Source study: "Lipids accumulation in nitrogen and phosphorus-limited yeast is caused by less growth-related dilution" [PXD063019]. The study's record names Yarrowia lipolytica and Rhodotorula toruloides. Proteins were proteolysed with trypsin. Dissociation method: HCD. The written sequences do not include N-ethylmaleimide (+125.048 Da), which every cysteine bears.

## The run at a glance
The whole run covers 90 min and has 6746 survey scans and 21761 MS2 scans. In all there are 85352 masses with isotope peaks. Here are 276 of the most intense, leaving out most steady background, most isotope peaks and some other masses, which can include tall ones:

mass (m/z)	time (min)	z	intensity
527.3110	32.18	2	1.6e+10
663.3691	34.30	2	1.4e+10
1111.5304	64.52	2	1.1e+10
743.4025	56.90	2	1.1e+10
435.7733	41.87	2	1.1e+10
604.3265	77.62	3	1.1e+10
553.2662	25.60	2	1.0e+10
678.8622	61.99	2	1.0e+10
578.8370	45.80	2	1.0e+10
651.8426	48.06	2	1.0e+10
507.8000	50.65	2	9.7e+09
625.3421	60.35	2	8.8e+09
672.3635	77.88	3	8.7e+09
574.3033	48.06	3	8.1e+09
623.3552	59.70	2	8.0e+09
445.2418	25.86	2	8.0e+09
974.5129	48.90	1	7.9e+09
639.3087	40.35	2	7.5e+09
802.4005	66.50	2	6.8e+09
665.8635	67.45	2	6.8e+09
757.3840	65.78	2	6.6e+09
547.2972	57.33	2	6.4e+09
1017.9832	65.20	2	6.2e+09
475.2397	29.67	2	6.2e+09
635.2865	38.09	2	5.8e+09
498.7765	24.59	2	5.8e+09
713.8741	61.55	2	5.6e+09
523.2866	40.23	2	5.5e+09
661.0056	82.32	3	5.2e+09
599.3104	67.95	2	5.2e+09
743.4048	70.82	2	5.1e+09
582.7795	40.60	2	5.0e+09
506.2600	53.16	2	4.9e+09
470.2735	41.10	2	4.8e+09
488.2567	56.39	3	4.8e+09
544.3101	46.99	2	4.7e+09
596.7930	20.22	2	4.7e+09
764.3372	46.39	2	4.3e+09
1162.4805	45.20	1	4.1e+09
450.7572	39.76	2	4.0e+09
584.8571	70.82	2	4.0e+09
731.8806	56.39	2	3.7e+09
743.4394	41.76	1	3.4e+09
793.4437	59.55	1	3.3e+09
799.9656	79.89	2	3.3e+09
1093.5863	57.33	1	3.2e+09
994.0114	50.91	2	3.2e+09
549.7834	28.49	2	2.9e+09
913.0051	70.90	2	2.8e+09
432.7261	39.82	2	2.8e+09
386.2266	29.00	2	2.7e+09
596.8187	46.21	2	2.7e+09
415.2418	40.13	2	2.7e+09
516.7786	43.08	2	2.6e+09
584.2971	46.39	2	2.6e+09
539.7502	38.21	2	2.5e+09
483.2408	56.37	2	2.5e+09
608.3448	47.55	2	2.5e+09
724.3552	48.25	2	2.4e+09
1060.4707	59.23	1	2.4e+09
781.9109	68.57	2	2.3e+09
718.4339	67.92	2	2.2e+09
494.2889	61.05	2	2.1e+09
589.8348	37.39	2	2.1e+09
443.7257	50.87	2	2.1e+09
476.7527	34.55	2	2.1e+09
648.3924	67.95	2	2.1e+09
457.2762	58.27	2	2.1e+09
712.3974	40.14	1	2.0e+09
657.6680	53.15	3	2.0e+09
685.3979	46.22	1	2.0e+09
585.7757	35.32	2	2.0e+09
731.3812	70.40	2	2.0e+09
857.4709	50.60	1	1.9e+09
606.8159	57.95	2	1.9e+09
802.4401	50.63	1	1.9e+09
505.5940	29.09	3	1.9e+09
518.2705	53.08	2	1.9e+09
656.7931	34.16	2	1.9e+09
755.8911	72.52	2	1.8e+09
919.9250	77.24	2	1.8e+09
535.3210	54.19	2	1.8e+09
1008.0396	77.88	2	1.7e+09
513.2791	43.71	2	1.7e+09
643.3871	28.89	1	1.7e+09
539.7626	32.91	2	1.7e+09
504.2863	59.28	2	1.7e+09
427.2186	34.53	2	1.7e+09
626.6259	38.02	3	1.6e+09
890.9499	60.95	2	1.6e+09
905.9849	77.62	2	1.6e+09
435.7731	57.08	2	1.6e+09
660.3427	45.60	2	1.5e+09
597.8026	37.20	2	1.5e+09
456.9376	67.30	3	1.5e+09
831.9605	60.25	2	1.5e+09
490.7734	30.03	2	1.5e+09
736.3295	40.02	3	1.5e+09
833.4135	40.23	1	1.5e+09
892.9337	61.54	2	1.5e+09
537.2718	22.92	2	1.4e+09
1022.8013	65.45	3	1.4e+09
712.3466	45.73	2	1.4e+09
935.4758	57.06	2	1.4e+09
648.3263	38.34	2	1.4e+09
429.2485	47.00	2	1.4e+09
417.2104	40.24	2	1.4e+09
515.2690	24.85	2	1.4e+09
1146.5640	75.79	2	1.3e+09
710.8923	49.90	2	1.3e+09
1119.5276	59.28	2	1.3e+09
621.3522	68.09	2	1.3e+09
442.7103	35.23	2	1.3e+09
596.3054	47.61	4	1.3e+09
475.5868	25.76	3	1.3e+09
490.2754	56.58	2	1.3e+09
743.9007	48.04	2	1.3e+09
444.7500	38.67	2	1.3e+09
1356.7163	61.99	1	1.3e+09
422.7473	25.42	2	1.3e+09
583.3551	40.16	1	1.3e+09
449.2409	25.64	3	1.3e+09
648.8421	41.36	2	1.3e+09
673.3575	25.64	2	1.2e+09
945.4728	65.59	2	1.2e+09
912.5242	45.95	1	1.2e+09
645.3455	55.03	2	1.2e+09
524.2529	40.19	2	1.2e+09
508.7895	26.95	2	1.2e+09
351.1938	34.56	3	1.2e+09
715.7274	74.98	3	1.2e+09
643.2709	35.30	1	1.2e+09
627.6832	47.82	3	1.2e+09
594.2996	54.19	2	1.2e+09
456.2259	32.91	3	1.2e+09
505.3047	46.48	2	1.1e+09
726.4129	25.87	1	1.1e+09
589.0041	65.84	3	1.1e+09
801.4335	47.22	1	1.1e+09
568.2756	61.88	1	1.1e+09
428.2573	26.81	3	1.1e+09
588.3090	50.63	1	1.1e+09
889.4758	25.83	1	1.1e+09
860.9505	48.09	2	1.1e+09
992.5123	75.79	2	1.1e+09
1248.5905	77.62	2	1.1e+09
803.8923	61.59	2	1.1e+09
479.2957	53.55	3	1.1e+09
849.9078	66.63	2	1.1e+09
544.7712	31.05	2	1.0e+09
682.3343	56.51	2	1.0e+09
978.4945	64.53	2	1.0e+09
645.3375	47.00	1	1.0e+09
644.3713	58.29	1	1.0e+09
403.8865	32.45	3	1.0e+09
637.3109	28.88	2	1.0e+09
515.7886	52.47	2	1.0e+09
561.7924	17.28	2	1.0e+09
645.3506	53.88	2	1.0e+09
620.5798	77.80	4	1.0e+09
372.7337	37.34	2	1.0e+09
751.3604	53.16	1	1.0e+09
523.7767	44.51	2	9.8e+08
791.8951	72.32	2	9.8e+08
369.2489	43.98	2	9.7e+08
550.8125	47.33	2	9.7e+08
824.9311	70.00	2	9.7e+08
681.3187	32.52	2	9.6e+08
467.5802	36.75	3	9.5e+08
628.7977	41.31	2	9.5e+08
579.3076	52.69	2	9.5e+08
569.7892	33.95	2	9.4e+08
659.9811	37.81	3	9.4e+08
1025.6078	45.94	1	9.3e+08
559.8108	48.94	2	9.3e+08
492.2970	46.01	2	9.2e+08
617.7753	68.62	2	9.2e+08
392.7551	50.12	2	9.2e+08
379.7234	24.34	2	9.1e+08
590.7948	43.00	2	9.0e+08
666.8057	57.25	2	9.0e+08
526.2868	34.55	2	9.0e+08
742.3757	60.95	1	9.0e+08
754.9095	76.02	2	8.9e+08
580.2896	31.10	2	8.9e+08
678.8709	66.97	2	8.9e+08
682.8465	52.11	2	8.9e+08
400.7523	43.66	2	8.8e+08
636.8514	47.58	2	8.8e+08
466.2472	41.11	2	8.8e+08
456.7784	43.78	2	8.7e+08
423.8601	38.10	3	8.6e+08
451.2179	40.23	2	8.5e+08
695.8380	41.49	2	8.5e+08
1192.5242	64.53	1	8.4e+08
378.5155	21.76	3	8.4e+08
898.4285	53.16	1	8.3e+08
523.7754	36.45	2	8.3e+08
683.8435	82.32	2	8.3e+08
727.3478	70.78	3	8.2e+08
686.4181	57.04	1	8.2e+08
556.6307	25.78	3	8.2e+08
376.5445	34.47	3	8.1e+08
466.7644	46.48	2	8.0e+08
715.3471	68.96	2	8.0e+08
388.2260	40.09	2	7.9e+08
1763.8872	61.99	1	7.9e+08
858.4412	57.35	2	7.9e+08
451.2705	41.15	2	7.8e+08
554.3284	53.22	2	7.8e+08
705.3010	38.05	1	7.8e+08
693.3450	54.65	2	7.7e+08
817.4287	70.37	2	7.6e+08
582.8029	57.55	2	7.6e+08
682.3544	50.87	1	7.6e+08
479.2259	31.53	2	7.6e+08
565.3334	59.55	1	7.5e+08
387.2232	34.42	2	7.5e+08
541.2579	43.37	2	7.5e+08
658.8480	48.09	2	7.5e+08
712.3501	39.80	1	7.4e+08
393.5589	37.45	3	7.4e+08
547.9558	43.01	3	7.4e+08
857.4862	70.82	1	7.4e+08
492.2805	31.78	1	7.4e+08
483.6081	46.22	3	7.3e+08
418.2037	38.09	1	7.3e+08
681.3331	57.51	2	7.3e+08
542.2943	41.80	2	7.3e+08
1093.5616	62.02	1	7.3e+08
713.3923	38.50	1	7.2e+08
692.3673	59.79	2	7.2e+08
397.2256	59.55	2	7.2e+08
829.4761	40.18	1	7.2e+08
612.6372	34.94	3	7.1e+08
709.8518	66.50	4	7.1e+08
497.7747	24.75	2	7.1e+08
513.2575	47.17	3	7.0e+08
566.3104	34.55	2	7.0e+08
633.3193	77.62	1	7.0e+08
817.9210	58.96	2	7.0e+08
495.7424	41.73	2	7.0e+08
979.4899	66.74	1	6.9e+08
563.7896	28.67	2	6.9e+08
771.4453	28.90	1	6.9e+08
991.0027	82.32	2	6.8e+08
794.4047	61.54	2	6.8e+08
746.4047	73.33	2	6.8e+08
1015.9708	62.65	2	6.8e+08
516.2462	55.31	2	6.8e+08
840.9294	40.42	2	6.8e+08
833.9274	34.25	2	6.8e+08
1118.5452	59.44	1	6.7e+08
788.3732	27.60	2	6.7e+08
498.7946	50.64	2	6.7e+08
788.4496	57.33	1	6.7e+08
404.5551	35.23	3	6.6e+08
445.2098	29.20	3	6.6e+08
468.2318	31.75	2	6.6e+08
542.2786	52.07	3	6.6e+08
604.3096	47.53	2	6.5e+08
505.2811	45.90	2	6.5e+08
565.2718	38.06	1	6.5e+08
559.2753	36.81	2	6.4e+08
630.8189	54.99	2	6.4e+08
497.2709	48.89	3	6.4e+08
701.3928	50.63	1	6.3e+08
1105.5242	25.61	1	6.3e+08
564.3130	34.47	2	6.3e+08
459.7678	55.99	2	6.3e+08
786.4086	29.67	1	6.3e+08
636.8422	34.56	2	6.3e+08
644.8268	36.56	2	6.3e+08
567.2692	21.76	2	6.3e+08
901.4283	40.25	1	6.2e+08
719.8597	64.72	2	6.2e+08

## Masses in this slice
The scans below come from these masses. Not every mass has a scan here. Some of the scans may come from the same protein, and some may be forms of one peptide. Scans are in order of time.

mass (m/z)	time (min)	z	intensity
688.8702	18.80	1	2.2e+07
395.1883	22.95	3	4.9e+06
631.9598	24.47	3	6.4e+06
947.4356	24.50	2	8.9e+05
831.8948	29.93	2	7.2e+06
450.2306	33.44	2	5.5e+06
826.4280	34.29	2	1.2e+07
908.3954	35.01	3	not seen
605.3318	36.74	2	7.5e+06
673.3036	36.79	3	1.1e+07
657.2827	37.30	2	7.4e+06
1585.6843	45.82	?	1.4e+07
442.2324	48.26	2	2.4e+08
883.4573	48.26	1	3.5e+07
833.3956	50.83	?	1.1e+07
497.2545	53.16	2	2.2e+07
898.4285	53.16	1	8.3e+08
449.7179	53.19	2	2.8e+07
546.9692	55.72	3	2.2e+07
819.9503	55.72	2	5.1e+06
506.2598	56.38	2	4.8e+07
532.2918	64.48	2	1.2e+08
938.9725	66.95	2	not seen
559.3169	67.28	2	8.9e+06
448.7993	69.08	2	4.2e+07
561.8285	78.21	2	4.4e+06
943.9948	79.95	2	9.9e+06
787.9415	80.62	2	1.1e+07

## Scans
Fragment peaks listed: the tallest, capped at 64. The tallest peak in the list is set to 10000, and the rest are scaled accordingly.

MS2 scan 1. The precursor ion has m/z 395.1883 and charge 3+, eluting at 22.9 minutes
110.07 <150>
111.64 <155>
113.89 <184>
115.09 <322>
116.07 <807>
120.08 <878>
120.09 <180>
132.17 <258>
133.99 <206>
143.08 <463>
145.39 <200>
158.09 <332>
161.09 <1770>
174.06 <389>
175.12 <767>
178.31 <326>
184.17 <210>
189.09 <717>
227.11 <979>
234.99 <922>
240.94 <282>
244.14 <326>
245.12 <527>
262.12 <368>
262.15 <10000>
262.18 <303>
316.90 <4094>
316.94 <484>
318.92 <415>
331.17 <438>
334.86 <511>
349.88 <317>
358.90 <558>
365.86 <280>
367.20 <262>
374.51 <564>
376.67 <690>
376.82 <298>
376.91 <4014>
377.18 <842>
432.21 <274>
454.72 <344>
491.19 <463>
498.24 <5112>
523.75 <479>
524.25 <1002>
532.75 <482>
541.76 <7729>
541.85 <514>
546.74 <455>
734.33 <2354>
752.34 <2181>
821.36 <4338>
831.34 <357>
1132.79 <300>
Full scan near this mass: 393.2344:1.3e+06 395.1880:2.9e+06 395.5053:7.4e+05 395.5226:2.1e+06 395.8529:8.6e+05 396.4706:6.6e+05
Call: unknown

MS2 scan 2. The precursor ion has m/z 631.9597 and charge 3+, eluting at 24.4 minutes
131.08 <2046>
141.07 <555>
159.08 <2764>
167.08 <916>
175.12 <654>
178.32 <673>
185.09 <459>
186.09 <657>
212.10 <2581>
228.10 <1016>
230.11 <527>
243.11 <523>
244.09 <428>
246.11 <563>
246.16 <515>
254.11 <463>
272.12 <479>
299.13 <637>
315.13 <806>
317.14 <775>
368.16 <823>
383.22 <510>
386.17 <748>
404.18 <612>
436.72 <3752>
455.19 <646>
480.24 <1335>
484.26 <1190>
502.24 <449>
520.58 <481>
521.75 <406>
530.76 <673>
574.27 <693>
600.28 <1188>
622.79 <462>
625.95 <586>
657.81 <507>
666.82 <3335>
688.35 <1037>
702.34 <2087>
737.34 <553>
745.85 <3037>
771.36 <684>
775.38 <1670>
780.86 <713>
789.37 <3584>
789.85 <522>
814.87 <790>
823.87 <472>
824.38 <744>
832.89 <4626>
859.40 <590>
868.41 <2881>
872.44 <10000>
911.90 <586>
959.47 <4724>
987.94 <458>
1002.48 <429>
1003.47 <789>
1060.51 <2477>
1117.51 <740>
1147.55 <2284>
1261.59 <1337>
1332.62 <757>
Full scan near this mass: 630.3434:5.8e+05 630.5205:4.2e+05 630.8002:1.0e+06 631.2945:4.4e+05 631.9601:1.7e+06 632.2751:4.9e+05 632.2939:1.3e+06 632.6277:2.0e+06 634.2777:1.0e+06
Call: ASASSSAANSTSPSGFTHAR
Estimated confidence: 0.99
Source protein: Proteophosphoglycan ppg4 (FGENESH: predicted gene_13.113, A0A0K3CP05)
Fragment matches: 175.12 [y1 +R] | 246.16 [y2 +A] | 383.22 [y3 +H] | 484.26 [y4 +T] | 688.35 [y6 +GF] | 775.38 [y7 +S] | 872.44 [y8 +P] | 436.72 [y8^2] | 959.47 [y9 +S] | 480.24 [y9^2] | 1060.51 [y10 +T] | 530.76 [y10^2] | 1147.55 [y11 +S] | 574.27 [y11^2] | 1261.59 [y12 +N] | 1332.62 [y13 +A] | 666.82 [y13^2] | 702.34 [y14^2 +A] | 745.85 [y15^2 +S] | 789.37 [y16^2 +S] | 832.89 [y17^2 +S] | 868.41 [y18^2 +A] | 911.90 [y19^2 +S] | 159.08 [b2 +AS] | 230.11 [b3 +A] | 317.14 [b4 +S] | 404.18 [b5 +S] | 521.75 [y10-18^2] | 622.79 [y12-17^2] | 657.81 [y13-18^2] | 737.34 [y15-17^2] | 780.86 [y16-17^2] | 823.87 [y17-18^2] | 824.38 [y17-17^2] | 859.40 [y18-18^2] | 141.07 [b2-18] | 212.10 [b3-18] | 299.13 [b4-18] | 386.17 [b5-18] | 131.08 [a2] | 625.95 [prec-18^3] | 167.08 [int SP-18] | 185.09 [int SP] | 186.09 [int AN] | 228.10 [int SAS-18] | 246.11 [int SAS]

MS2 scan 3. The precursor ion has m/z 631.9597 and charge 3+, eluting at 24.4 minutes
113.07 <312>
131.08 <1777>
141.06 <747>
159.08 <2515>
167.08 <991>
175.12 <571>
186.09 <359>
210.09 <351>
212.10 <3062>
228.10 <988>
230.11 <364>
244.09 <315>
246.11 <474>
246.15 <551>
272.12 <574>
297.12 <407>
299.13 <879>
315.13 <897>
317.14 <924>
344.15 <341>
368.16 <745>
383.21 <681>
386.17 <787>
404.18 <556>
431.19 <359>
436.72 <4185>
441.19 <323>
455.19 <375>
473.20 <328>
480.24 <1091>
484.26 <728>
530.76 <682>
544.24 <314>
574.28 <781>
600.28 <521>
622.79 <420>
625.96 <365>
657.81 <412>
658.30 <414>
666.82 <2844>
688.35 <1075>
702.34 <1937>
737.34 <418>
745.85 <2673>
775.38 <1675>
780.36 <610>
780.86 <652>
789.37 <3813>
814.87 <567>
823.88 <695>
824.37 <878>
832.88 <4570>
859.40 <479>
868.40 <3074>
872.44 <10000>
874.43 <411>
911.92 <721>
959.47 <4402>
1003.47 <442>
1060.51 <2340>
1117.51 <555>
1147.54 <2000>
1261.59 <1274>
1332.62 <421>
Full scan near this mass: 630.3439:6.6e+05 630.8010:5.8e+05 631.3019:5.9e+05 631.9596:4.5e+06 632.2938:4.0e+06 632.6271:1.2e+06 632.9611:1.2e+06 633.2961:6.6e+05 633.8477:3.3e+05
The same precursor as scan 2 and at about the same time. Shared peaks include scan 2's y13, y13^2, y14^2, y15^2, y16^2, y17^2, y18^2 and y19^2.
Call: ASASSSAANSTSPSGFTHAR
Estimated confidence: 0.99
Source protein: Proteophosphoglycan ppg4 (FGENESH: predicted gene_13.113, A0A0K3CP05)
Fragment matches: 175.12 [y1 +R] | 246.15 [y2 +A] | 383.21 [y3 +H] | 484.26 [y4 +T] | 688.35 [y6 +GF] | 775.38 [y7 +S] | 872.44 [y8 +P] | 436.72 [y8^2] | 959.47 [y9 +S] | 480.24 [y9^2] | 1060.51 [y10 +T] | 530.76 [y10^2] | 1147.54 [y11 +S] | 574.28 [y11^2] | 1261.59 [y12 +N] | 1332.62 [y13 +A] | 666.82 [y13^2] | 702.34 [y14^2 +A] | 745.85 [y15^2 +S] | 789.37 [y16^2 +S] | 832.88 [y17^2 +S] | 868.40 [y18^2 +A] | 911.92 [y19^2 +S] | 159.08 [b2 +AS] | 230.11 [b3 +A] | 317.14 [b4 +S] | 404.18 [b5 +S] | 657.81 [y13-18^2] | 658.30 [y13-17^2] | 737.34 [y15-17^2] | 780.36 [y16-18^2] | 780.86 [y16-17^2] | 823.88 [y17-18^2] | 824.37 [y17-17^2] | 859.40 [y18-18^2] | 141.06 [b2-18] | 212.10 [b3-18] | 299.13 [b4-18] | 386.17 [b5-18] | 473.20 [b6-18] | 544.24 [b7-18] | 131.08 [a2] | 625.96 [prec-18^3] | 186.09 [int AN] | 228.10 [int SAS-18] | 246.11 [int SAS] | 272.12 [int SPS] | 344.15 [int SAAN]

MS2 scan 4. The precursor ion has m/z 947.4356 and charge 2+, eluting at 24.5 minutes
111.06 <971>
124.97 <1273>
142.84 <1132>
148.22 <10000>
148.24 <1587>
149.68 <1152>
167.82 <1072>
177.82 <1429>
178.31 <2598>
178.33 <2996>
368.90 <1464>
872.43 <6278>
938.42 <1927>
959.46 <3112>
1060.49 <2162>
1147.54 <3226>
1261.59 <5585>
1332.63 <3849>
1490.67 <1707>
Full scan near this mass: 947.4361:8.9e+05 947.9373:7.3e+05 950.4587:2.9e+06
The same neutral mass as scan 2, at another charge and at about the same time. Shared peaks include scan 2's y8, y9, y11, y12 and y13.
Call: ASASSSAANSTSPSGFTHAR
Estimated confidence: 0.90
Source protein: Proteophosphoglycan ppg4 (FGENESH: predicted gene_13.113, A0A0K3CP05)
Fragment matches: 872.43 [y8] | 959.46 [y9 +S] | 1147.54 [y11 +ST] | 1261.59 [y12 +N] | 1332.63 [y13 +A] | 1490.67 [y15 +SA] | 938.42 [prec-18^2]

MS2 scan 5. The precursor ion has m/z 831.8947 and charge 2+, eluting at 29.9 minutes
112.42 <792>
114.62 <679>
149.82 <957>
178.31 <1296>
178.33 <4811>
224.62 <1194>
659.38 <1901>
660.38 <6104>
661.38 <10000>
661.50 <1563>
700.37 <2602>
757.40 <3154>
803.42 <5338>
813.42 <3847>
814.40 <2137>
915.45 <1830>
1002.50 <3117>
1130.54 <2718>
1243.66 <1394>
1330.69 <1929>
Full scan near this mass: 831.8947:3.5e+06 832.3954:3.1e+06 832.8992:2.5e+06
Call: GM[Oxidation]QSLQSSAGPGSGLNR
Estimated confidence: 0.90
Source protein: Cell polarity protein (FGENESH: predicted gene_9.219, A0A0K3CK10)
Fragment matches: 700.37 [y7] | 757.40 [y8 +G] | 915.45 [y10 +SA] | 1002.50 [y11 +S] | 1130.54 [y12 +Q] | 1243.66 [y13 +L] | 1330.69 [y14 +S]

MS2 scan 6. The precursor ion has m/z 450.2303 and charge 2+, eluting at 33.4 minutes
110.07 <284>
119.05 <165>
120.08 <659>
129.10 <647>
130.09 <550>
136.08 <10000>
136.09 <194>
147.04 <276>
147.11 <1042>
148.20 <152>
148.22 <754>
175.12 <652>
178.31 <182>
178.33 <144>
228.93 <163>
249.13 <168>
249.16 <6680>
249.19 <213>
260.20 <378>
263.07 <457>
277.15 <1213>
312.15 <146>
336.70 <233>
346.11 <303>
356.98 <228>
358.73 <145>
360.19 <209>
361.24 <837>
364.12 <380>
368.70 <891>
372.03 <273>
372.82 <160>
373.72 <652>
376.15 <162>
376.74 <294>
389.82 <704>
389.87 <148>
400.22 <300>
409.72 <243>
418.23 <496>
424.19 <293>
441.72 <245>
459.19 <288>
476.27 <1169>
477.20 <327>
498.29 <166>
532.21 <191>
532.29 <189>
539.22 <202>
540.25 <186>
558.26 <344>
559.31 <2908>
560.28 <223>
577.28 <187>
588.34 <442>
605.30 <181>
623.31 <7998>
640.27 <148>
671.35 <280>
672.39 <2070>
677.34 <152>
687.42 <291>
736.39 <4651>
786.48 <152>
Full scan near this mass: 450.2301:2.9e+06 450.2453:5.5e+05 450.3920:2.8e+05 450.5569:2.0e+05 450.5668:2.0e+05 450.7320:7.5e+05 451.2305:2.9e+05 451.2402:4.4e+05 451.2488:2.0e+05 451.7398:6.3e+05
Call: YLM[Oxidation]DTLK
Estimated confidence: 0.99
Source protein: 26S proteasome regulatory subunit RPN2 (FGENESH: predicted gene_3.233, A0A0K3CFE6)
Fragment matches: 147.11 [y1 +K] | 260.20 [y2 +L] | 361.24 [y3 +T] | 476.27 [y4 +D] | 623.31 [y5 +M[Oxidation]] | 312.15 [y5^2] | 736.39 [y6 +L] | 368.70 [y6^2] | 277.15 [b2 +YL] | 424.19 [b3 +M[Oxidation]] | 539.22 [b4 +D] | 640.27 [b5 +T] | 129.10 [y1-18] | 130.09 [y1-17] | 559.31 [y5-64] | 605.30 [y5-18] | 672.39 [y6-64] | 336.70 [y6-64^2] | 360.19 [b3-64] | 249.16 [a2] | 418.23 [prec-64^2] | 441.72 [prec-17^2] | 263.07 [int M[Oxidation]D] | 346.11 [int M[Oxidation]DT-18] | 364.12 [int M[Oxidation]DT] | 376.15 [int LM[Oxidation]D] | 477.20 [int LM[Oxidation]DT] | 136.08 [Imm-Y]

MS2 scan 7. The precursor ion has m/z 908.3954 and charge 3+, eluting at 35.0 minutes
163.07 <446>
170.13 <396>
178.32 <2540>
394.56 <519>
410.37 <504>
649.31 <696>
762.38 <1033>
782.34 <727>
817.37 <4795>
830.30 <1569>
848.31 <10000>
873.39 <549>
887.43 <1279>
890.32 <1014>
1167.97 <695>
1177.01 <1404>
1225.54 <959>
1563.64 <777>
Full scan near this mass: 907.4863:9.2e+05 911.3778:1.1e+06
Call: N[Deamidated]SAPPAFGSTSAAPSSSSSASSASNSHDR
Estimated confidence: 0.60
Source protein: BY PROTMAP: gi|342320871|gb|EGU12809.1| SCF E3 ubiquitin ligase complex F-box protein grrA [Rhodotorula glutinis ATCC 204091] (FGENESH: predicted gene_5.144, A0A0K3CCV1), if the peptide is right
Fragment matches: 873.39 [y8] | 1563.64 [y16] | 782.34 [y16^2] | 1177.01 [y25^2] | 1225.54 [y26^2 +P] | 817.37 [y26^3]

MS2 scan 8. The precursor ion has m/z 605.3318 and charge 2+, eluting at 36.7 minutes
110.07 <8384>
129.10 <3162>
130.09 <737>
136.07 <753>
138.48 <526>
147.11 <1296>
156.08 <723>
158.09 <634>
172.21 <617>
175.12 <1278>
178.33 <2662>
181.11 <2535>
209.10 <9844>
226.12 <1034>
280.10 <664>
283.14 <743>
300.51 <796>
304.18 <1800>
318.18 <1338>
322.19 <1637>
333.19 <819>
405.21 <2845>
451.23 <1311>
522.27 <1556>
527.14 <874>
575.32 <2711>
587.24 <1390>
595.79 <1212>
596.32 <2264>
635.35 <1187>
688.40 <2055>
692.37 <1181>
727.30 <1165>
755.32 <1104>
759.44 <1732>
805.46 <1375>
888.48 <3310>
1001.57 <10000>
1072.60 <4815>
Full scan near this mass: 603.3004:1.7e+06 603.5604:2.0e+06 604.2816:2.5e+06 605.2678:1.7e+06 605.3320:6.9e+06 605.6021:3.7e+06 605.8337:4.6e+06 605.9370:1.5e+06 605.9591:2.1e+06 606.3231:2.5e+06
Call: HALEAIGISGNK
Estimated confidence: 0.99
Source protein: Cell polarity protein (FGENESH: predicted gene_9.219, A0A0K3CK10)
Fragment matches: 147.11 [y1 +K] | 318.18 [y3 +GN] | 405.21 [y4 +S] | 575.32 [y6 +GI] | 688.40 [y7 +I] | 759.44 [y8 +A] | 888.48 [y9 +E] | 1001.57 [y10 +L] | 1072.60 [y11 +A] | 209.10 [b2 +HA] | 322.19 [b3 +L] | 451.23 [b4 +E] | 522.27 [b5 +A] | 635.35 [b6 +I] | 692.37 [b7 +G] | 805.46 [b8 +I] | 129.10 [y1-18] | 130.09 [y1-17] | 304.18 [b3-18] | 181.11 [a2] | 596.32 [prec-18^2] | 110.07 [Imm-H]

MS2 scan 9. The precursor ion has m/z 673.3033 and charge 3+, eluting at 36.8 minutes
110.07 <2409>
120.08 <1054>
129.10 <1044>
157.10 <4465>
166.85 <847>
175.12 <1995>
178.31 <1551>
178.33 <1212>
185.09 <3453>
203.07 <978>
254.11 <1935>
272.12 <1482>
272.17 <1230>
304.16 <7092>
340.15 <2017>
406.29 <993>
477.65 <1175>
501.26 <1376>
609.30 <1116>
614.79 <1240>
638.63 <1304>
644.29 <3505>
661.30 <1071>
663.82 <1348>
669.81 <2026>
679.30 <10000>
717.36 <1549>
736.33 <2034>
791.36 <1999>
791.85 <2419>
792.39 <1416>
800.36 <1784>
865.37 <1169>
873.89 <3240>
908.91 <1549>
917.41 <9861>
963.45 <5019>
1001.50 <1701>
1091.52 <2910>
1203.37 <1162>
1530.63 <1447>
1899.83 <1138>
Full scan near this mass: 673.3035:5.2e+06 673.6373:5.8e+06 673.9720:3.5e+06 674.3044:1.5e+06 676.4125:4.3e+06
Call: SPSFQDQHQGNLPYDER
Estimated confidence: 0.99
Source protein: Cell polarity protein (FGENESH: predicted gene_9.219, A0A0K3CK10)
Fragment matches: 175.12 [y1 +R] | 304.16 [y2 +E] | 679.30 [y5 +PYD] | 340.15 [y5^2] | 792.39 [y6 +L] | 963.45 [y8 +GN] | 1091.52 [y9 +Q] | 614.79 [y10^2 +H] | 736.33 [y12^2 +DQ] | 873.89 [y14^2 +FQ] | 917.41 [y15^2 +S] | 644.29 [y16^3 +P] | 185.09 [b2 +SP] | 272.12 [b3 +S] | 800.36 [b14^2] | 661.30 [y5-18] | 669.81 [y11-18^2] | 865.37 [y14-17^2] | 908.91 [y15-17^2] | 254.11 [b3-18] | 791.36 [b14-18^2] | 791.85 [b14-17^2] | 157.10 [a2] | 110.07 [Imm-H] | 120.08 [Imm-F]

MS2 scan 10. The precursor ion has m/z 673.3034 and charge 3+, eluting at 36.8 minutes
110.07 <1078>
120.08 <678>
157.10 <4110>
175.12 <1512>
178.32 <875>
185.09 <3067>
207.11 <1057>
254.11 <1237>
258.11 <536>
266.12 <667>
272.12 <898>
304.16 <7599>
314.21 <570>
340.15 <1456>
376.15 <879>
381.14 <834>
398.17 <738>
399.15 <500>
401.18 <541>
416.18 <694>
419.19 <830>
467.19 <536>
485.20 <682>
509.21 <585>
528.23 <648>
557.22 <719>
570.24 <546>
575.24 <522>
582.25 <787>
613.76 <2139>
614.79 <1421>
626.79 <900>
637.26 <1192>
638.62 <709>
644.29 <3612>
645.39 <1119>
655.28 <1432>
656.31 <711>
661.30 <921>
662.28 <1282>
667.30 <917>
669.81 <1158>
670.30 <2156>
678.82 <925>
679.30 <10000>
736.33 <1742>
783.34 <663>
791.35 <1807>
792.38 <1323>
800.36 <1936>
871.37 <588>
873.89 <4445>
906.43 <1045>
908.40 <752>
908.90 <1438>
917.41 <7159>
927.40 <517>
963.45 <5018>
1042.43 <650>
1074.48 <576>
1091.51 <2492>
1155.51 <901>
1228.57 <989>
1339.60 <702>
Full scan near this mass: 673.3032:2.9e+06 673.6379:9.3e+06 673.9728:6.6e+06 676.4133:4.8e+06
Same precursor as scan 9 and at about the same time. Recurring here: scan 9's y6, y8, y9, y10^2, y12^2, y14^2, y15^2 and y16^3.
Call: SPSFQDQHQGNLPYDER
Estimated confidence: 0.99
Source protein: Cell polarity protein (FGENESH: predicted gene_9.219, A0A0K3CK10)
Fragment matches: 175.12 [y1 +R] | 304.16 [y2 +E] | 582.25 [y4 +YD] | 679.30 [y5 +P] | 340.15 [y5^2] | 792.38 [y6 +L] | 906.43 [y7 +N] | 963.45 [y8 +G] | 1091.51 [y9 +Q] | 1228.57 [y10 +H] | 614.79 [y10^2] | 678.82 [y11^2 +Q] | 736.33 [y12^2 +D] | 873.89 [y14^2 +FQ] | 917.41 [y15^2 +S] | 644.29 [y16^3 +P] | 185.09 [b2 +SP] | 272.12 [b3 +S] | 419.19 [b4 +F] | 662.28 [b6 +QD] | 927.40 [b8 +QH] | 528.23 [b9^2 +Q] | 613.76 [b11^2 +GN] | 1339.60 [b12 +L] | 670.30 [b12^2] | 800.36 [b14^2 +PY] | 661.30 [y5-18] | 1074.48 [y9-17] | 669.81 [y11-18^2] | 908.40 [y15-18^2] | 908.90 [y15-17^2] | 254.11 [b3-18] | 401.18 [b4-18] | 791.35 [b14-18^2] | 157.10 [a2] | 667.30 [prec-18^3] | 376.15 [int PYD] | 509.21 [int QDQH] | 575.24 [int PSFQD] | 110.07 [Imm-H] | 120.08 [Imm-F]

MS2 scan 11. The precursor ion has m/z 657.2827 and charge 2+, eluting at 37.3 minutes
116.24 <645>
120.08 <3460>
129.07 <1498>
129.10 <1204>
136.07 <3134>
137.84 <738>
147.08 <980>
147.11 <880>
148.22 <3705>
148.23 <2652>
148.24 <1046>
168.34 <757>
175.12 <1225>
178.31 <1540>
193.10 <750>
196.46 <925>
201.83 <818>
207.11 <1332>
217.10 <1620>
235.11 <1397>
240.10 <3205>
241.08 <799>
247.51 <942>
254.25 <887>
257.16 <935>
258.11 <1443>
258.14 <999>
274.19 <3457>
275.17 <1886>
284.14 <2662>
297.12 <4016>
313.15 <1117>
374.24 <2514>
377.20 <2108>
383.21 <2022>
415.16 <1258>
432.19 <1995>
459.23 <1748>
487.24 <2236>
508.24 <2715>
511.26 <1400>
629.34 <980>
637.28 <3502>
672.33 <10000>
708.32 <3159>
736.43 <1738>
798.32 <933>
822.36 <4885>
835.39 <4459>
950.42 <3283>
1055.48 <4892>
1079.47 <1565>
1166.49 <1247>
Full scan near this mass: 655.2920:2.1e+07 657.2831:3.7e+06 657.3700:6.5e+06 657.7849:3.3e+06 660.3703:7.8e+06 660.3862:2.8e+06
Call: FSEQNAEMMAR
Estimated confidence: 0.99
Source protein: Mitochondrial import inner membrane translocase subunit (FGENESH: predicted gene_11.335, A0A061B2H9)
Fragment matches: 175.12 [y1 +R] | 377.20 [y3 +MA] | 508.24 [y4 +M] | 637.28 [y5 +E] | 708.32 [y6 +A] | 822.36 [y7 +N] | 950.42 [y8 +Q] | 1079.47 [y9 +E] | 1166.49 [y10 +S] | 235.11 [b2 +FS] | 217.10 [b2-18] | 207.11 [a2] | 120.08 [Imm-F]

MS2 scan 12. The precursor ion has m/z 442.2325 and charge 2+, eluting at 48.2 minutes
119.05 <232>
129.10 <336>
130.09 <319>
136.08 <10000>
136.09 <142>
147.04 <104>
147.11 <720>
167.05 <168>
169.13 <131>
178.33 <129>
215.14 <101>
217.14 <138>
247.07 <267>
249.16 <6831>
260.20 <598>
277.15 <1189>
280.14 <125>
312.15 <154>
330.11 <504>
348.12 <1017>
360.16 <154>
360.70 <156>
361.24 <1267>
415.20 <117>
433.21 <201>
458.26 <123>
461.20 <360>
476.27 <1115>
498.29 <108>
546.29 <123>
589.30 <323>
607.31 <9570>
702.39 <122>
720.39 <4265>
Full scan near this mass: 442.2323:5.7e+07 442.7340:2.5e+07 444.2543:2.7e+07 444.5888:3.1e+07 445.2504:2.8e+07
Compared with scan 6, this peptide measures about 16.00 Da lighter. Recurring here: that scan's b2, y1, y2, y3 and y4. Shifted by that mass, divided by the ion's charge: that scan's y5 to 607.31, y6 to 720.39, y6^2 to 360.70.
Call: YLMDTLK
Estimated confidence: 0.99
Source protein: 26S proteasome regulatory subunit RPN2 (FGENESH: predicted gene_3.233, A0A0K3CFE6)
Fragment matches: 147.11 [y1 +K] | 260.20 [y2 +L] | 361.24 [y3 +T] | 476.27 [y4 +D] | 607.31 [y5 +M] | 720.39 [y6 +L] | 360.70 [y6^2] | 277.15 [b2 +YL] | 129.10 [y1-18] | 130.09 [y1-17] | 458.26 [y4-18] | 589.30 [y5-18] | 702.39 [y6-18] | 249.16 [a2] | 215.14 [int TL] | 247.07 [int MD] | 330.11 [int MDT-18] | 348.12 [int MDT] | 360.16 [int LMD] | 461.20 [int LMDT] | 136.08 [Imm-Y]

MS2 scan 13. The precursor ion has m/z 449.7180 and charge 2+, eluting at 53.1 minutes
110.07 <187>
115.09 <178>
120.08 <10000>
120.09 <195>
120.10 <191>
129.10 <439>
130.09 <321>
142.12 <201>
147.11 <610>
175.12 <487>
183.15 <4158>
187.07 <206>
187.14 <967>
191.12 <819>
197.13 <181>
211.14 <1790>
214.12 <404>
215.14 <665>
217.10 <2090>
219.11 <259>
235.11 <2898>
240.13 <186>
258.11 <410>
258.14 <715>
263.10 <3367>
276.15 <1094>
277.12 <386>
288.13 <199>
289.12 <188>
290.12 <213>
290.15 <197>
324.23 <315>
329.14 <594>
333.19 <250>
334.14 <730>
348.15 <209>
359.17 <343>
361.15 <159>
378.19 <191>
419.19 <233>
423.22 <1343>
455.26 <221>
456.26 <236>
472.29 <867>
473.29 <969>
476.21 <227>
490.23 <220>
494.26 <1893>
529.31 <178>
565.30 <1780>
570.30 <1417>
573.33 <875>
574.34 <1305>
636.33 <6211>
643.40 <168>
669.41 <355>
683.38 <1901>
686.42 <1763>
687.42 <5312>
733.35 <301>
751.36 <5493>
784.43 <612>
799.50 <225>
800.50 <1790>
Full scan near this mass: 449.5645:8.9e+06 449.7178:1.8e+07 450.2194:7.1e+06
Call: FDAAAFEK
Estimated confidence: 0.99
Source protein: RHTO0S15e03268g1_1 (RHTO0S_15e03268g, A0A061BJ05)
Fragment matches: 147.11 [y1 +K] | 276.15 [y2 +E] | 423.22 [y3 +F] | 494.26 [y4 +A] | 565.30 [y5 +A] | 636.33 [y6 +A] | 751.36 [y7 +D] | 263.10 [b2 +FD] | 334.14 [b3 +A] | 476.21 [b5 +AA] | 129.10 [y1-18] | 130.09 [y1-17] | 258.14 [y2-18] | 733.35 [y7-18] | 235.11 [a2] | 187.07 [int DA] | 191.12 [int AF-28] | 214.12 [int AAA] | 219.11 [int AF] | 258.11 [int DAA] | 277.12 [int FE] | 290.15 [int AAF] | 329.14 [int DAAA] | 348.15 [int AFE] | 419.19 [int AAFE] | 120.08 [Imm-F]

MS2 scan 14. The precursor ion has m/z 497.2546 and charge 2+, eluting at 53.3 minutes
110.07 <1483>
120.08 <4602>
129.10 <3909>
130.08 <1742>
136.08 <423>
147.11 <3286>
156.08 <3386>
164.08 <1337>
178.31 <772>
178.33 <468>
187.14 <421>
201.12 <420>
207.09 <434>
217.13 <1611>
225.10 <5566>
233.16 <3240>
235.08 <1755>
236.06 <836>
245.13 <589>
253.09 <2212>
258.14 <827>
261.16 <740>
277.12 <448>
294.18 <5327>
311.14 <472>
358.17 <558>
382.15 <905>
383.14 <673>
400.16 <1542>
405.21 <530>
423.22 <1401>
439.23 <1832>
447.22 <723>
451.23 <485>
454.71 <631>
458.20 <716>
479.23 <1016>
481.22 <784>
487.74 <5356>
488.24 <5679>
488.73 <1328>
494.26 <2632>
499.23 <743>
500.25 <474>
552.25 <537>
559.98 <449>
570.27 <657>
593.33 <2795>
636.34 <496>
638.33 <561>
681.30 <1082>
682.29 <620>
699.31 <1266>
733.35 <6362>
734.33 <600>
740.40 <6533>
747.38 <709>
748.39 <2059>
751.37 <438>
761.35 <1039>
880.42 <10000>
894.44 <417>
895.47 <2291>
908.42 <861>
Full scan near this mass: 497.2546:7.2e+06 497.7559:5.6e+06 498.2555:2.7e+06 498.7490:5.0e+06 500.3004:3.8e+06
Compared with scan 13, this peptide measures about 95.07 Da heavier. The two peak together, so the shorter may have broken off the longer in the ion source. Shared peaks include scan 13's y1, y3, y4 and y6. Shifted by that mass: that scan's b2 to 358.17 (b3 here).
Call: IFD[Dehydrated]AAAFEK
Estimated confidence: 0.90
Source protein: RHTO0S15e03268g1_1 (RHTO0S_15e03268g, A0A061BJ05)
Fragment matches: 147.11 [y1 +K] | 423.22 [y3 +FE] | 494.26 [y4 +A] | 636.34 [y6 +AA] | 733.35 [y7 +D[Dehydrated]] | 880.42 [y8 +F] | 261.16 [b2 +IF] | 358.17 [b3 +D[Dehydrated]] | 500.25 [b5 +AA] | 129.10 [y1-18] | 130.08 [y1-17] | 258.14 [y2-18] | 405.21 [y3-18] | 233.16 [a2] | 311.14 [int D[Dehydrated]AAA] | 120.08 [Imm-F]

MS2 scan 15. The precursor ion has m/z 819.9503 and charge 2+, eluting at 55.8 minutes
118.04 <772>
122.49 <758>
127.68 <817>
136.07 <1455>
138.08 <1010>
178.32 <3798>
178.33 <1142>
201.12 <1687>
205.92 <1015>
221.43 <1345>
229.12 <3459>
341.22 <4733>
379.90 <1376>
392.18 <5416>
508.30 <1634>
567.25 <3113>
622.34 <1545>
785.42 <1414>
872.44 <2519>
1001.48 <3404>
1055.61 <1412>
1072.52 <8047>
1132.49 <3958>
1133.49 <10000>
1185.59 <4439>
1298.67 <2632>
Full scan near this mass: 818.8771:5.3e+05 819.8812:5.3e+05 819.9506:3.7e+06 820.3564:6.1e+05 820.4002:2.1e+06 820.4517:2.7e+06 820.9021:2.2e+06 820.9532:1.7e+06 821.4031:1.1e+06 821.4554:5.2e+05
Call: IVQLLAESYNPHVR
Estimated confidence: 0.99
Source protein: 26S proteasome regulatory subunit RPN2 (FGENESH: predicted gene_3.233, A0A0K3CFE6)
Fragment matches: 508.30 [y4] | 622.34 [y5 +N] | 872.44 [y7 +SY] | 1001.48 [y8 +E] | 1072.52 [y9 +A] | 1185.59 [y10 +L] | 1298.67 [y11 +L] | 341.22 [b3 +IVQ] | 136.07 [Imm-Y]

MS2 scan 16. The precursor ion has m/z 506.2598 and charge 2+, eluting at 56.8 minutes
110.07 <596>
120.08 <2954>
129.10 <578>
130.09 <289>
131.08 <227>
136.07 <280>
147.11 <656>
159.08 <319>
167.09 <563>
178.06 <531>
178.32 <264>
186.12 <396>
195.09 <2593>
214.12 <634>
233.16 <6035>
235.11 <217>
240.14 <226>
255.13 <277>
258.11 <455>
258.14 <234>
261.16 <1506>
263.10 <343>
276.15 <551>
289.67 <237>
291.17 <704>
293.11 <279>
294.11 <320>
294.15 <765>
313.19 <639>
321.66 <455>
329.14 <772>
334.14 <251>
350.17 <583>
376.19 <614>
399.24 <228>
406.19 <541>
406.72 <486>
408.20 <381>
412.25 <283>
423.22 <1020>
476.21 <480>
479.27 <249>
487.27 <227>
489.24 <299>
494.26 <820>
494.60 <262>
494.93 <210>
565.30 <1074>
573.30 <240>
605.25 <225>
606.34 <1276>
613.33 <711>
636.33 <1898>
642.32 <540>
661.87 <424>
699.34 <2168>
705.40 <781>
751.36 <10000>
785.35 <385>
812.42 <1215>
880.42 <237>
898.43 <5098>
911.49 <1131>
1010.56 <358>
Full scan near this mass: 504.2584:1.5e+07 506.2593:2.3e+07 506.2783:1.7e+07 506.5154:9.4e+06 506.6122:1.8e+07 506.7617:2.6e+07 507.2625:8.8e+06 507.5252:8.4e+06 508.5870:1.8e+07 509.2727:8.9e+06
Relative to scan 14, this peptide measures about 18.01 Da heavier. Recurring here: that scan's b2, y1, y3, y4 and y6. Moved by the same mass: scan 14's b3 to 376.19, y7 to 751.36, y8 to 898.43.
Call: IFDAAAFEK
Estimated confidence: 0.99
Source protein: RHTO0S15e03268g1_1 (RHTO0S_15e03268g, A0A061BJ05)
Fragment matches: 147.11 [y1 +K] | 276.15 [y2 +E] | 423.22 [y3 +F] | 494.26 [y4 +A] | 565.30 [y5 +A] | 636.33 [y6 +A] | 751.36 [y7 +D] | 898.43 [y8 +F] | 261.16 [b2 +IF] | 376.19 [b3 +D] | 129.10 [y1-18] | 130.09 [y1-17] | 258.14 [y2-18] | 406.19 [y3-17] | 880.42 [y8-18] | 233.16 [a2] | 214.12 [int AAA] | 235.11 [int FD-28] | 258.11 [int DAA] | 263.10 [int FD] | 329.14 [int DAAA] | 334.14 [int FDA] | 120.08 [Imm-F]

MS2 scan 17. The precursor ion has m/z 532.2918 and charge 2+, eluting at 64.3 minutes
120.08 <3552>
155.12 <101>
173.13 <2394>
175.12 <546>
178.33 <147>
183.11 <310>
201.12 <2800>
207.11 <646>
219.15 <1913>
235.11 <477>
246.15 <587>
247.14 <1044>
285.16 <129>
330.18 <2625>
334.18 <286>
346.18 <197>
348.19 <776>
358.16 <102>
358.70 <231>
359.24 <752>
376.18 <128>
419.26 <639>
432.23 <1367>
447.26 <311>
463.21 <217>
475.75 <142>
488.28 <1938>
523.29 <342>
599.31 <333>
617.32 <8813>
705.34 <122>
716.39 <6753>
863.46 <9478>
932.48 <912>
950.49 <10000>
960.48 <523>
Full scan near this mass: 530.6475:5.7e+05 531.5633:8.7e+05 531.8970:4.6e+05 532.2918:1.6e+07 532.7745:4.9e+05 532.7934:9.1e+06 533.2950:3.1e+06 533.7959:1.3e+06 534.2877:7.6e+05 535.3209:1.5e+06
Call: ISFVEELAR
Estimated confidence: 0.99
Source protein: Uncharacterized conserved protein (DUF2305)-domain containing protein (AAT19DRAFT_14308, A0A2T0ABD0)
Fragment matches: 175.12 [y1 +R] | 246.15 [y2 +A] | 359.24 [y3 +L] | 488.28 [y4 +E] | 617.32 [y5 +E] | 716.39 [y6 +V] | 358.70 [y6^2] | 863.46 [y7 +F] | 432.23 [y7^2] | 950.49 [y8 +S] | 475.75 [y8^2] | 201.12 [b2 +IS] | 348.19 [b3 +F] | 447.26 [b4 +V] | 705.34 [b6 +EE] | 599.31 [y5-18] | 932.48 [y8-18] | 183.11 [b2-18] | 330.18 [b3-18] | 173.13 [a2] | 419.26 [a4] | 523.29 [prec-18^2] | 207.11 [int SF-28] | 219.15 [int FV-28] | 235.11 [int SF] | 247.14 [int FV] | 334.18 [int SFV] | 358.16 [int VEE] | 376.18 [int FVE] | 463.21 [int SFVE] | 120.08 [Imm-F]

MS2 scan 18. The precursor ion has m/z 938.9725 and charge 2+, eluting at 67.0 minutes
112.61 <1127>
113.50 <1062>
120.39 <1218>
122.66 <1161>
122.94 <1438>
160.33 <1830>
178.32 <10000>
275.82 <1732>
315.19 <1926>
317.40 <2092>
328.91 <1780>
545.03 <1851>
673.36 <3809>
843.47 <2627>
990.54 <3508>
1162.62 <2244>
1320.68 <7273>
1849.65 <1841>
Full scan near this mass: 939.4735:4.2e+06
Call: AGDEALGTTAFGLPSSAGVR
Estimated confidence: 0.90
Source protein: FGENESH: predicted gene_2.43 protein (FGENESH: predicted gene_2.43, A0A0K3C828)
Fragment matches: 673.36 [y7] | 843.47 [y9 +GL] | 990.54 [y10 +F] | 1162.62 [y12 +TA] | 1320.68 [y14 +GT]

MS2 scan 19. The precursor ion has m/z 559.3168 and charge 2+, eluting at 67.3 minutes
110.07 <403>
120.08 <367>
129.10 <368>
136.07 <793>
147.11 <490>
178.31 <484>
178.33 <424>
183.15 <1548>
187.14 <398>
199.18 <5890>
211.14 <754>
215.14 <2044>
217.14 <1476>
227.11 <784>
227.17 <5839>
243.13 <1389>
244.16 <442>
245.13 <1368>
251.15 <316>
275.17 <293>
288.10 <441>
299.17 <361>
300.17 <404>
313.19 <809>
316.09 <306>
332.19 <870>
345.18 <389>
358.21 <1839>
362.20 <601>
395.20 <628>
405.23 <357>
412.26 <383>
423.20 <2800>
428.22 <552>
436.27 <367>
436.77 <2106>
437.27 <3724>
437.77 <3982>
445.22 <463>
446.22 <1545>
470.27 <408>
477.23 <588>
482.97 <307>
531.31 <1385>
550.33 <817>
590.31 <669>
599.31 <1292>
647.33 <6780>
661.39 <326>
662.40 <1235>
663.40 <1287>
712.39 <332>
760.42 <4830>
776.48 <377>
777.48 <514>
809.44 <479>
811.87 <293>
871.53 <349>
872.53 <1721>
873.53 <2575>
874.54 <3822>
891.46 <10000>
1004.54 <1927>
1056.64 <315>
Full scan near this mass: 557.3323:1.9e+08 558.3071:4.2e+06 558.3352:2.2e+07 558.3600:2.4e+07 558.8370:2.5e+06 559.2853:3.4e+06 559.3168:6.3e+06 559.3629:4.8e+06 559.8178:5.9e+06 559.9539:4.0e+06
Call: ILMLGLDSAGK
Estimated confidence: 0.99
Source protein: ADP-ribosylation factor-like protein 1 (Rt10032_c09g3753, A0A511KIL9)
Fragment matches: 147.11 [y1 +K] | 275.17 [y3 +AG] | 362.20 [y4 +S] | 477.23 [y5 +D] | 590.31 [y6 +L] | 647.33 [y7 +G] | 760.42 [y8 +L] | 891.46 [y9 +M] | 446.22 [y9^2] | 1004.54 [y10 +L] | 227.17 [b2 +IL] | 358.21 [b3 +M] | 129.10 [y1-18] | 199.18 [a2] | 217.14 [int LM-28] | 245.13 [int LM]

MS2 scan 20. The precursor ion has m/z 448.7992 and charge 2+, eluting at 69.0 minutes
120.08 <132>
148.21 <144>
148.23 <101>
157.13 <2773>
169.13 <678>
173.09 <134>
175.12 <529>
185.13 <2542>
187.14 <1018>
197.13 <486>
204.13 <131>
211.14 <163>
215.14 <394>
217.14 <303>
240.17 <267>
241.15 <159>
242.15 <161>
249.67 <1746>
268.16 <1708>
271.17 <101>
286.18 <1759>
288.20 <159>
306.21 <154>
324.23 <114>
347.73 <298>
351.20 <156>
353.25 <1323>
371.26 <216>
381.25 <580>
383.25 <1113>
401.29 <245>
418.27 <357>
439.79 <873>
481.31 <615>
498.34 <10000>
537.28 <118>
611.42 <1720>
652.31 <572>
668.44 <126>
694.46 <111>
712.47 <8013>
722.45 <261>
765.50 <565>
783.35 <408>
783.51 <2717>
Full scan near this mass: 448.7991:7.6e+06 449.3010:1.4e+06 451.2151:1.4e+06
Call: LATLPLLR
Estimated confidence: 0.99
Source protein: Cell polarity protein (FGENESH: predicted gene_9.219, A0A0K3CK10)
Fragment matches: 175.12 [y1 +R] | 288.20 [y2 +L] | 401.29 [y3 +L] | 498.34 [y4 +P] | 249.67 [y4^2] | 611.42 [y5 +L] | 306.21 [y5^2] | 712.47 [y6 +T] | 783.51 [y7 +A] | 185.13 [b2 +LA] | 286.18 [b3 +T] | 271.17 [y2-17] | 481.31 [y4-17] | 694.46 [y6-18] | 347.73 [y6-18^2] | 765.50 [y7-18] | 383.25 [y7-18^2] | 268.16 [b3-18] | 381.25 [b4-18] | 157.13 [a2] | 439.79 [prec-18^2] | 173.09 [int AT] | 187.14 [int TL-28] | 197.13 [int TL-18] | 211.14 [int LP] | 215.14 [int TL] | 324.23 [int LPL]

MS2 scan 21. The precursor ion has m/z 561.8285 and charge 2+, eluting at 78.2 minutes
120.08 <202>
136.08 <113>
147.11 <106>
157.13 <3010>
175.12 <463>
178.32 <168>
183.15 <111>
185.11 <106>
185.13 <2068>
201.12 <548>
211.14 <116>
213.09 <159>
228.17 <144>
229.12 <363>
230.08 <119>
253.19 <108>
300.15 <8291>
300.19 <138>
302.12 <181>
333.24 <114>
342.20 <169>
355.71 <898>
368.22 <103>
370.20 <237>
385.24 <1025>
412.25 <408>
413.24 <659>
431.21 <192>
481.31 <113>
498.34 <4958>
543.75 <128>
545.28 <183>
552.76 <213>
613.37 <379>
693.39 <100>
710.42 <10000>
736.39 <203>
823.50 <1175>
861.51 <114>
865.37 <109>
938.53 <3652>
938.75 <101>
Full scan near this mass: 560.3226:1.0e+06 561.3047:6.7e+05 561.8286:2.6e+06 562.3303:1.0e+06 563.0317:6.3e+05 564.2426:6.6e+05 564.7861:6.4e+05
Call: ALDLPDPLLR
Estimated confidence: 0.99
Source protein: MMS19 nucleotide excision repair protein (AAT19DRAFT_9182, A0A2T0AJE4)
Fragment matches: 175.12 [y1 +R] | 498.34 [y4 +PLL] | 613.37 [y5 +D] | 710.42 [y6 +P] | 355.71 [y6^2] | 823.50 [y7 +L] | 412.25 [y7^2] | 938.53 [y8 +D] | 185.13 [b2 +AL] | 300.15 [b3 +D] | 413.24 [b4 +L] | 481.31 [y4-17] | 693.39 [y6-17] | 157.13 [a2] | 385.24 [a4] | 183.15 [int LP-28] | 201.12 [int LD-28] | 211.14 [int LP] | 213.09 [int PD] | 229.12 [int LD] | 342.20 [int LDL]

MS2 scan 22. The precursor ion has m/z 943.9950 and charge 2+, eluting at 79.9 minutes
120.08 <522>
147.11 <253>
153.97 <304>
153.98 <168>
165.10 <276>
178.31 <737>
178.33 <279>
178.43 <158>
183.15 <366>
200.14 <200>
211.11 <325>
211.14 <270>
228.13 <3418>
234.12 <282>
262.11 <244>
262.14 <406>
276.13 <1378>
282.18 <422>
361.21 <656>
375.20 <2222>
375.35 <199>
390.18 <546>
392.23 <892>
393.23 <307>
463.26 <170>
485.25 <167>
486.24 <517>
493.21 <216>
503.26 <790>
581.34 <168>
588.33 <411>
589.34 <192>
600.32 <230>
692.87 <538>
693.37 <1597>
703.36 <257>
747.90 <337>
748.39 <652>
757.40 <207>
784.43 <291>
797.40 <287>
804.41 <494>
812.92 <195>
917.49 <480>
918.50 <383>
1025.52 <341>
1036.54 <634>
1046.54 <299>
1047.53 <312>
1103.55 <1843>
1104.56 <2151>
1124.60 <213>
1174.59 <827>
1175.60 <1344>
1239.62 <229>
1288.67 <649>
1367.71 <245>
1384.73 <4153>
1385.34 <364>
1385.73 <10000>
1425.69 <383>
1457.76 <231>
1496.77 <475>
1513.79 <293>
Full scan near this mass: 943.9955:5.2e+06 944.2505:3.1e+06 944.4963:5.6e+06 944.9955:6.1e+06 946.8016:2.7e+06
Call: LNFQPLAGELTDQVVDK
Estimated confidence: 0.99
Source protein: BY PROTMAP: gi|342320871|gb|EGU12809.1| SCF E3 ubiquitin ligase complex F-box protein grrA [Rhodotorula glutinis ATCC 204091] (FGENESH: predicted gene_5.144, A0A0K3CCV1)
Fragment matches: 147.11 [y1 +K] | 262.14 [y2 +D] | 361.21 [y3 +V] | 588.33 [y5 +QV] | 703.36 [y6 +D] | 804.41 [y7 +T] | 917.49 [y8 +L] | 1046.54 [y9 +E] | 1103.55 [y10 +G] | 1174.59 [y11 +A] | 1384.73 [y13 +PL] | 692.87 [y13^2] | 228.13 [b2 +LN] | 375.20 [b3 +F] | 503.26 [b4 +Q] | 600.32 [b5 +P] | 784.43 [b7 +LA] | 1367.71 [y13-17] | 747.90 [y14-18^2] | 748.39 [y14-17^2] | 211.11 [b2-17] | 485.25 [b4-18] | 486.24 [b4-17] | 200.14 [a2] | 183.15 [int PL-28] | 211.14 [int PL] | 276.13 [int FQ] | 282.18 [int PLA] | 390.18 [int NFQ] | 120.08 [Imm-F] | 1104.56 [y10 isotope]

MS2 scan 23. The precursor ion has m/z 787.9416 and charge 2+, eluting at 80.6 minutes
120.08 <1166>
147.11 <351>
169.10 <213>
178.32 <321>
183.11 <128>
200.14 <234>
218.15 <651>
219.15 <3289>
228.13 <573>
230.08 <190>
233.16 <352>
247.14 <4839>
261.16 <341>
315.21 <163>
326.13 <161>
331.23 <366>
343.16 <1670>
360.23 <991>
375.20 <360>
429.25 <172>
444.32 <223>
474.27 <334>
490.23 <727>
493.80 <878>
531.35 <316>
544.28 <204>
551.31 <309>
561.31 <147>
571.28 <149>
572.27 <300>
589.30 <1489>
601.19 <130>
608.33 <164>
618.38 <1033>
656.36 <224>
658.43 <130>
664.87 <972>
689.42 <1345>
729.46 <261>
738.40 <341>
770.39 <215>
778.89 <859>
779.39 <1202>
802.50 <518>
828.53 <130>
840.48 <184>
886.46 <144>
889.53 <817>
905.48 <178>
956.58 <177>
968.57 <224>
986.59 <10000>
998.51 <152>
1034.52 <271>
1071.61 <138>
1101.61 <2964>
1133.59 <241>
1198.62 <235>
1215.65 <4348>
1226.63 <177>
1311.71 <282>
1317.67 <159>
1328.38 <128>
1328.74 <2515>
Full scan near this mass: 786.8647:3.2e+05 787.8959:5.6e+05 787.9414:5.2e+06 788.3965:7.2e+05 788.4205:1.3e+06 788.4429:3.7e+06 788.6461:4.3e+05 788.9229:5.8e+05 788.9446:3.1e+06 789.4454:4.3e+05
Call: VFLNDPSLASSLLAK
Estimated confidence: 0.99
Source protein: 26S proteasome regulatory subunit RPN2 (FGENESH: predicted gene_3.233, A0A0K3CFE6)
Fragment matches: 147.11 [y1 +K] | 218.15 [y2 +A] | 331.23 [y3 +L] | 444.32 [y4 +L] | 531.35 [y5 +S] | 618.38 [y6 +S] | 689.42 [y7 +A] | 802.50 [y8 +L] | 889.53 [y9 +S] | 986.59 [y10 +P] | 493.80 [y10^2] | 1101.61 [y11 +D] | 551.31 [y11^2] | 1215.65 [y12 +N] | 608.33 [y12^2] | 1328.74 [y13 +L] | 664.87 [y13^2] | 738.40 [y14^2 +F] | 247.14 [b2 +VF] | 360.23 [b3 +L] | 474.27 [b4 +N] | 589.30 [b5 +D] | 886.46 [b8 +PSL] | 200.14 [y2-18] | 968.57 [y10-18] | 1198.62 [y12-17] | 1311.71 [y13-17] | 656.36 [y13-17^2] | 571.28 [b5-18] | 572.27 [b5-17] | 1226.63 [b12-18] | 219.15 [a2] | 561.31 [a5] | 228.13 [int LN] | 230.08 [int ND] | 233.16 [int FL-28] | 261.16 [int FL] | 343.16 [int LND] | 375.20 [int FLN] | 490.23 [int FLND] | 120.08 [Imm-F]

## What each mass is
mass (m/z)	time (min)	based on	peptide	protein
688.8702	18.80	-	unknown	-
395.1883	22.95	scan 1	unknown	-
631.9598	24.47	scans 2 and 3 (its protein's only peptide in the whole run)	ASASSSAANSTSPSGFTHAR	Proteophosphoglycan ppg4 (A0A0K3CP05) (rests on one peptide)
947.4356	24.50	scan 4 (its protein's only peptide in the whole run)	ASASSSAANSTSPSGFTHAR	Proteophosphoglycan ppg4 (A0A0K3CP05) (rests on one peptide)
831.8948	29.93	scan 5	GM[Oxidation]QSLQSSAGPGSGLNR	Cell polarity protein (A0A0K3CK10)
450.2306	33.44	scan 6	YLM[Oxidation]DTLK	26S proteasome regulatory subunit RPN2 (A0A0K3CFE6)
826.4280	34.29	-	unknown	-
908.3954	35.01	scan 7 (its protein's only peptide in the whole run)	N[Deamidated]SAPPAFGSTSAAPSSSSSASSASNSHDR (uncertain)	BY PROTMAP: gi|342320871|gb|EGU12809.1| SCF E3 ubiquitin ligase complex F-box protein grrA [Rhodotorula glutinis ATCC 204091] (A0A0K3CCV1), if the peptide is right (rests on one peptide)
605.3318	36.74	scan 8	HALEAIGISGNK	Cell polarity protein (A0A0K3CK10)
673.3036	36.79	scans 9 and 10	SPSFQDQHQGNLPYDER	Cell polarity protein (A0A0K3CK10)
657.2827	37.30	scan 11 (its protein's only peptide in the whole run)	FSEQNAEMMAR	Mitochondrial import inner membrane translocase subunit (A0A061B2H9) (rests on one peptide)
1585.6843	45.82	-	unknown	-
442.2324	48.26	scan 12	YLMDTLK	26S proteasome regulatory subunit RPN2 (A0A0K3CFE6)
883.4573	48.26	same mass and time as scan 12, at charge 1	YLMDTLK	26S proteasome regulatory subunit RPN2 (A0A0K3CFE6)
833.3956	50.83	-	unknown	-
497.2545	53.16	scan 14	IFD[Dehydrated]AAAFEK	RHTO0S15e03268g1_1 (A0A061BJ05)
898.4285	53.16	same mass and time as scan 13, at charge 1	FDAAAFEK	RHTO0S15e03268g1_1 (A0A061BJ05)
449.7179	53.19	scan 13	FDAAAFEK	RHTO0S15e03268g1_1 (A0A061BJ05)
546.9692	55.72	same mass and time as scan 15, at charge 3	IVQLLAESYNPHVR	26S proteasome regulatory subunit RPN2 (A0A0K3CFE6)
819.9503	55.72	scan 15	IVQLLAESYNPHVR	26S proteasome regulatory subunit RPN2 (A0A0K3CFE6)
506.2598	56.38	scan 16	IFDAAAFEK	RHTO0S15e03268g1_1 (A0A061BJ05)
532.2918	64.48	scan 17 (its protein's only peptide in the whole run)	ISFVEELAR	Uncharacterized conserved protein (DUF2305)-domain containing protein (A0A2T0ABD0) (rests on one peptide)
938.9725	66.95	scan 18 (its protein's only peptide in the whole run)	AGDEALGTTAFGLPSSAGVR	FGENESH: predicted gene_2.43 protein (A0A0K3C828) (rests on one peptide)
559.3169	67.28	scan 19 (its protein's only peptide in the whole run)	ILMLGLDSAGK	ADP-ribosylation factor-like protein 1 (A0A511KIL9) (rests on one peptide)
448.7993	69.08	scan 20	LATLPLLR	Cell polarity protein (A0A0K3CK10)
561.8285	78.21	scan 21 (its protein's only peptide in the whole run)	ALDLPDPLLR	MMS19 nucleotide excision repair protein (A0A2T0AJE4) (rests on one peptide)
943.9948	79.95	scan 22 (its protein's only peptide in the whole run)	LNFQPLAGELTDQVVDK	BY PROTMAP: gi|342320871|gb|EGU12809.1| SCF E3 ubiquitin ligase complex F-box protein grrA [Rhodotorula glutinis ATCC 204091] (A0A0K3CCV1) (rests on one peptide)
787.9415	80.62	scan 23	VFLNDPSLASSLLAK	26S proteasome regulatory subunit RPN2 (A0A0K3CFE6)

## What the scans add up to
- Scans 5, 8, 9, 10 and 20: 4 peptides of Cell polarity protein (FGENESH: predicted gene_9.219, A0A0K3CK10). These scans cover residues 166-173, 354-370, 809-820 and 904-920 of its 1111 residues.
- Scans 6, 12, 15 and 23: 3 peptides of 26S proteasome regulatory subunit RPN2 (FGENESH: predicted gene_3.233, A0A0K3CFE6). These scans cover residues 237-251, 466-472 and 642-655 of its 1035 residues.
- Scans 13, 14 and 16: 2 peptides of RHTO0S15e03268g1_1 (RHTO0S_15e03268g, A0A061BJ05). These scans cover residues 33-41 of its 127 residues.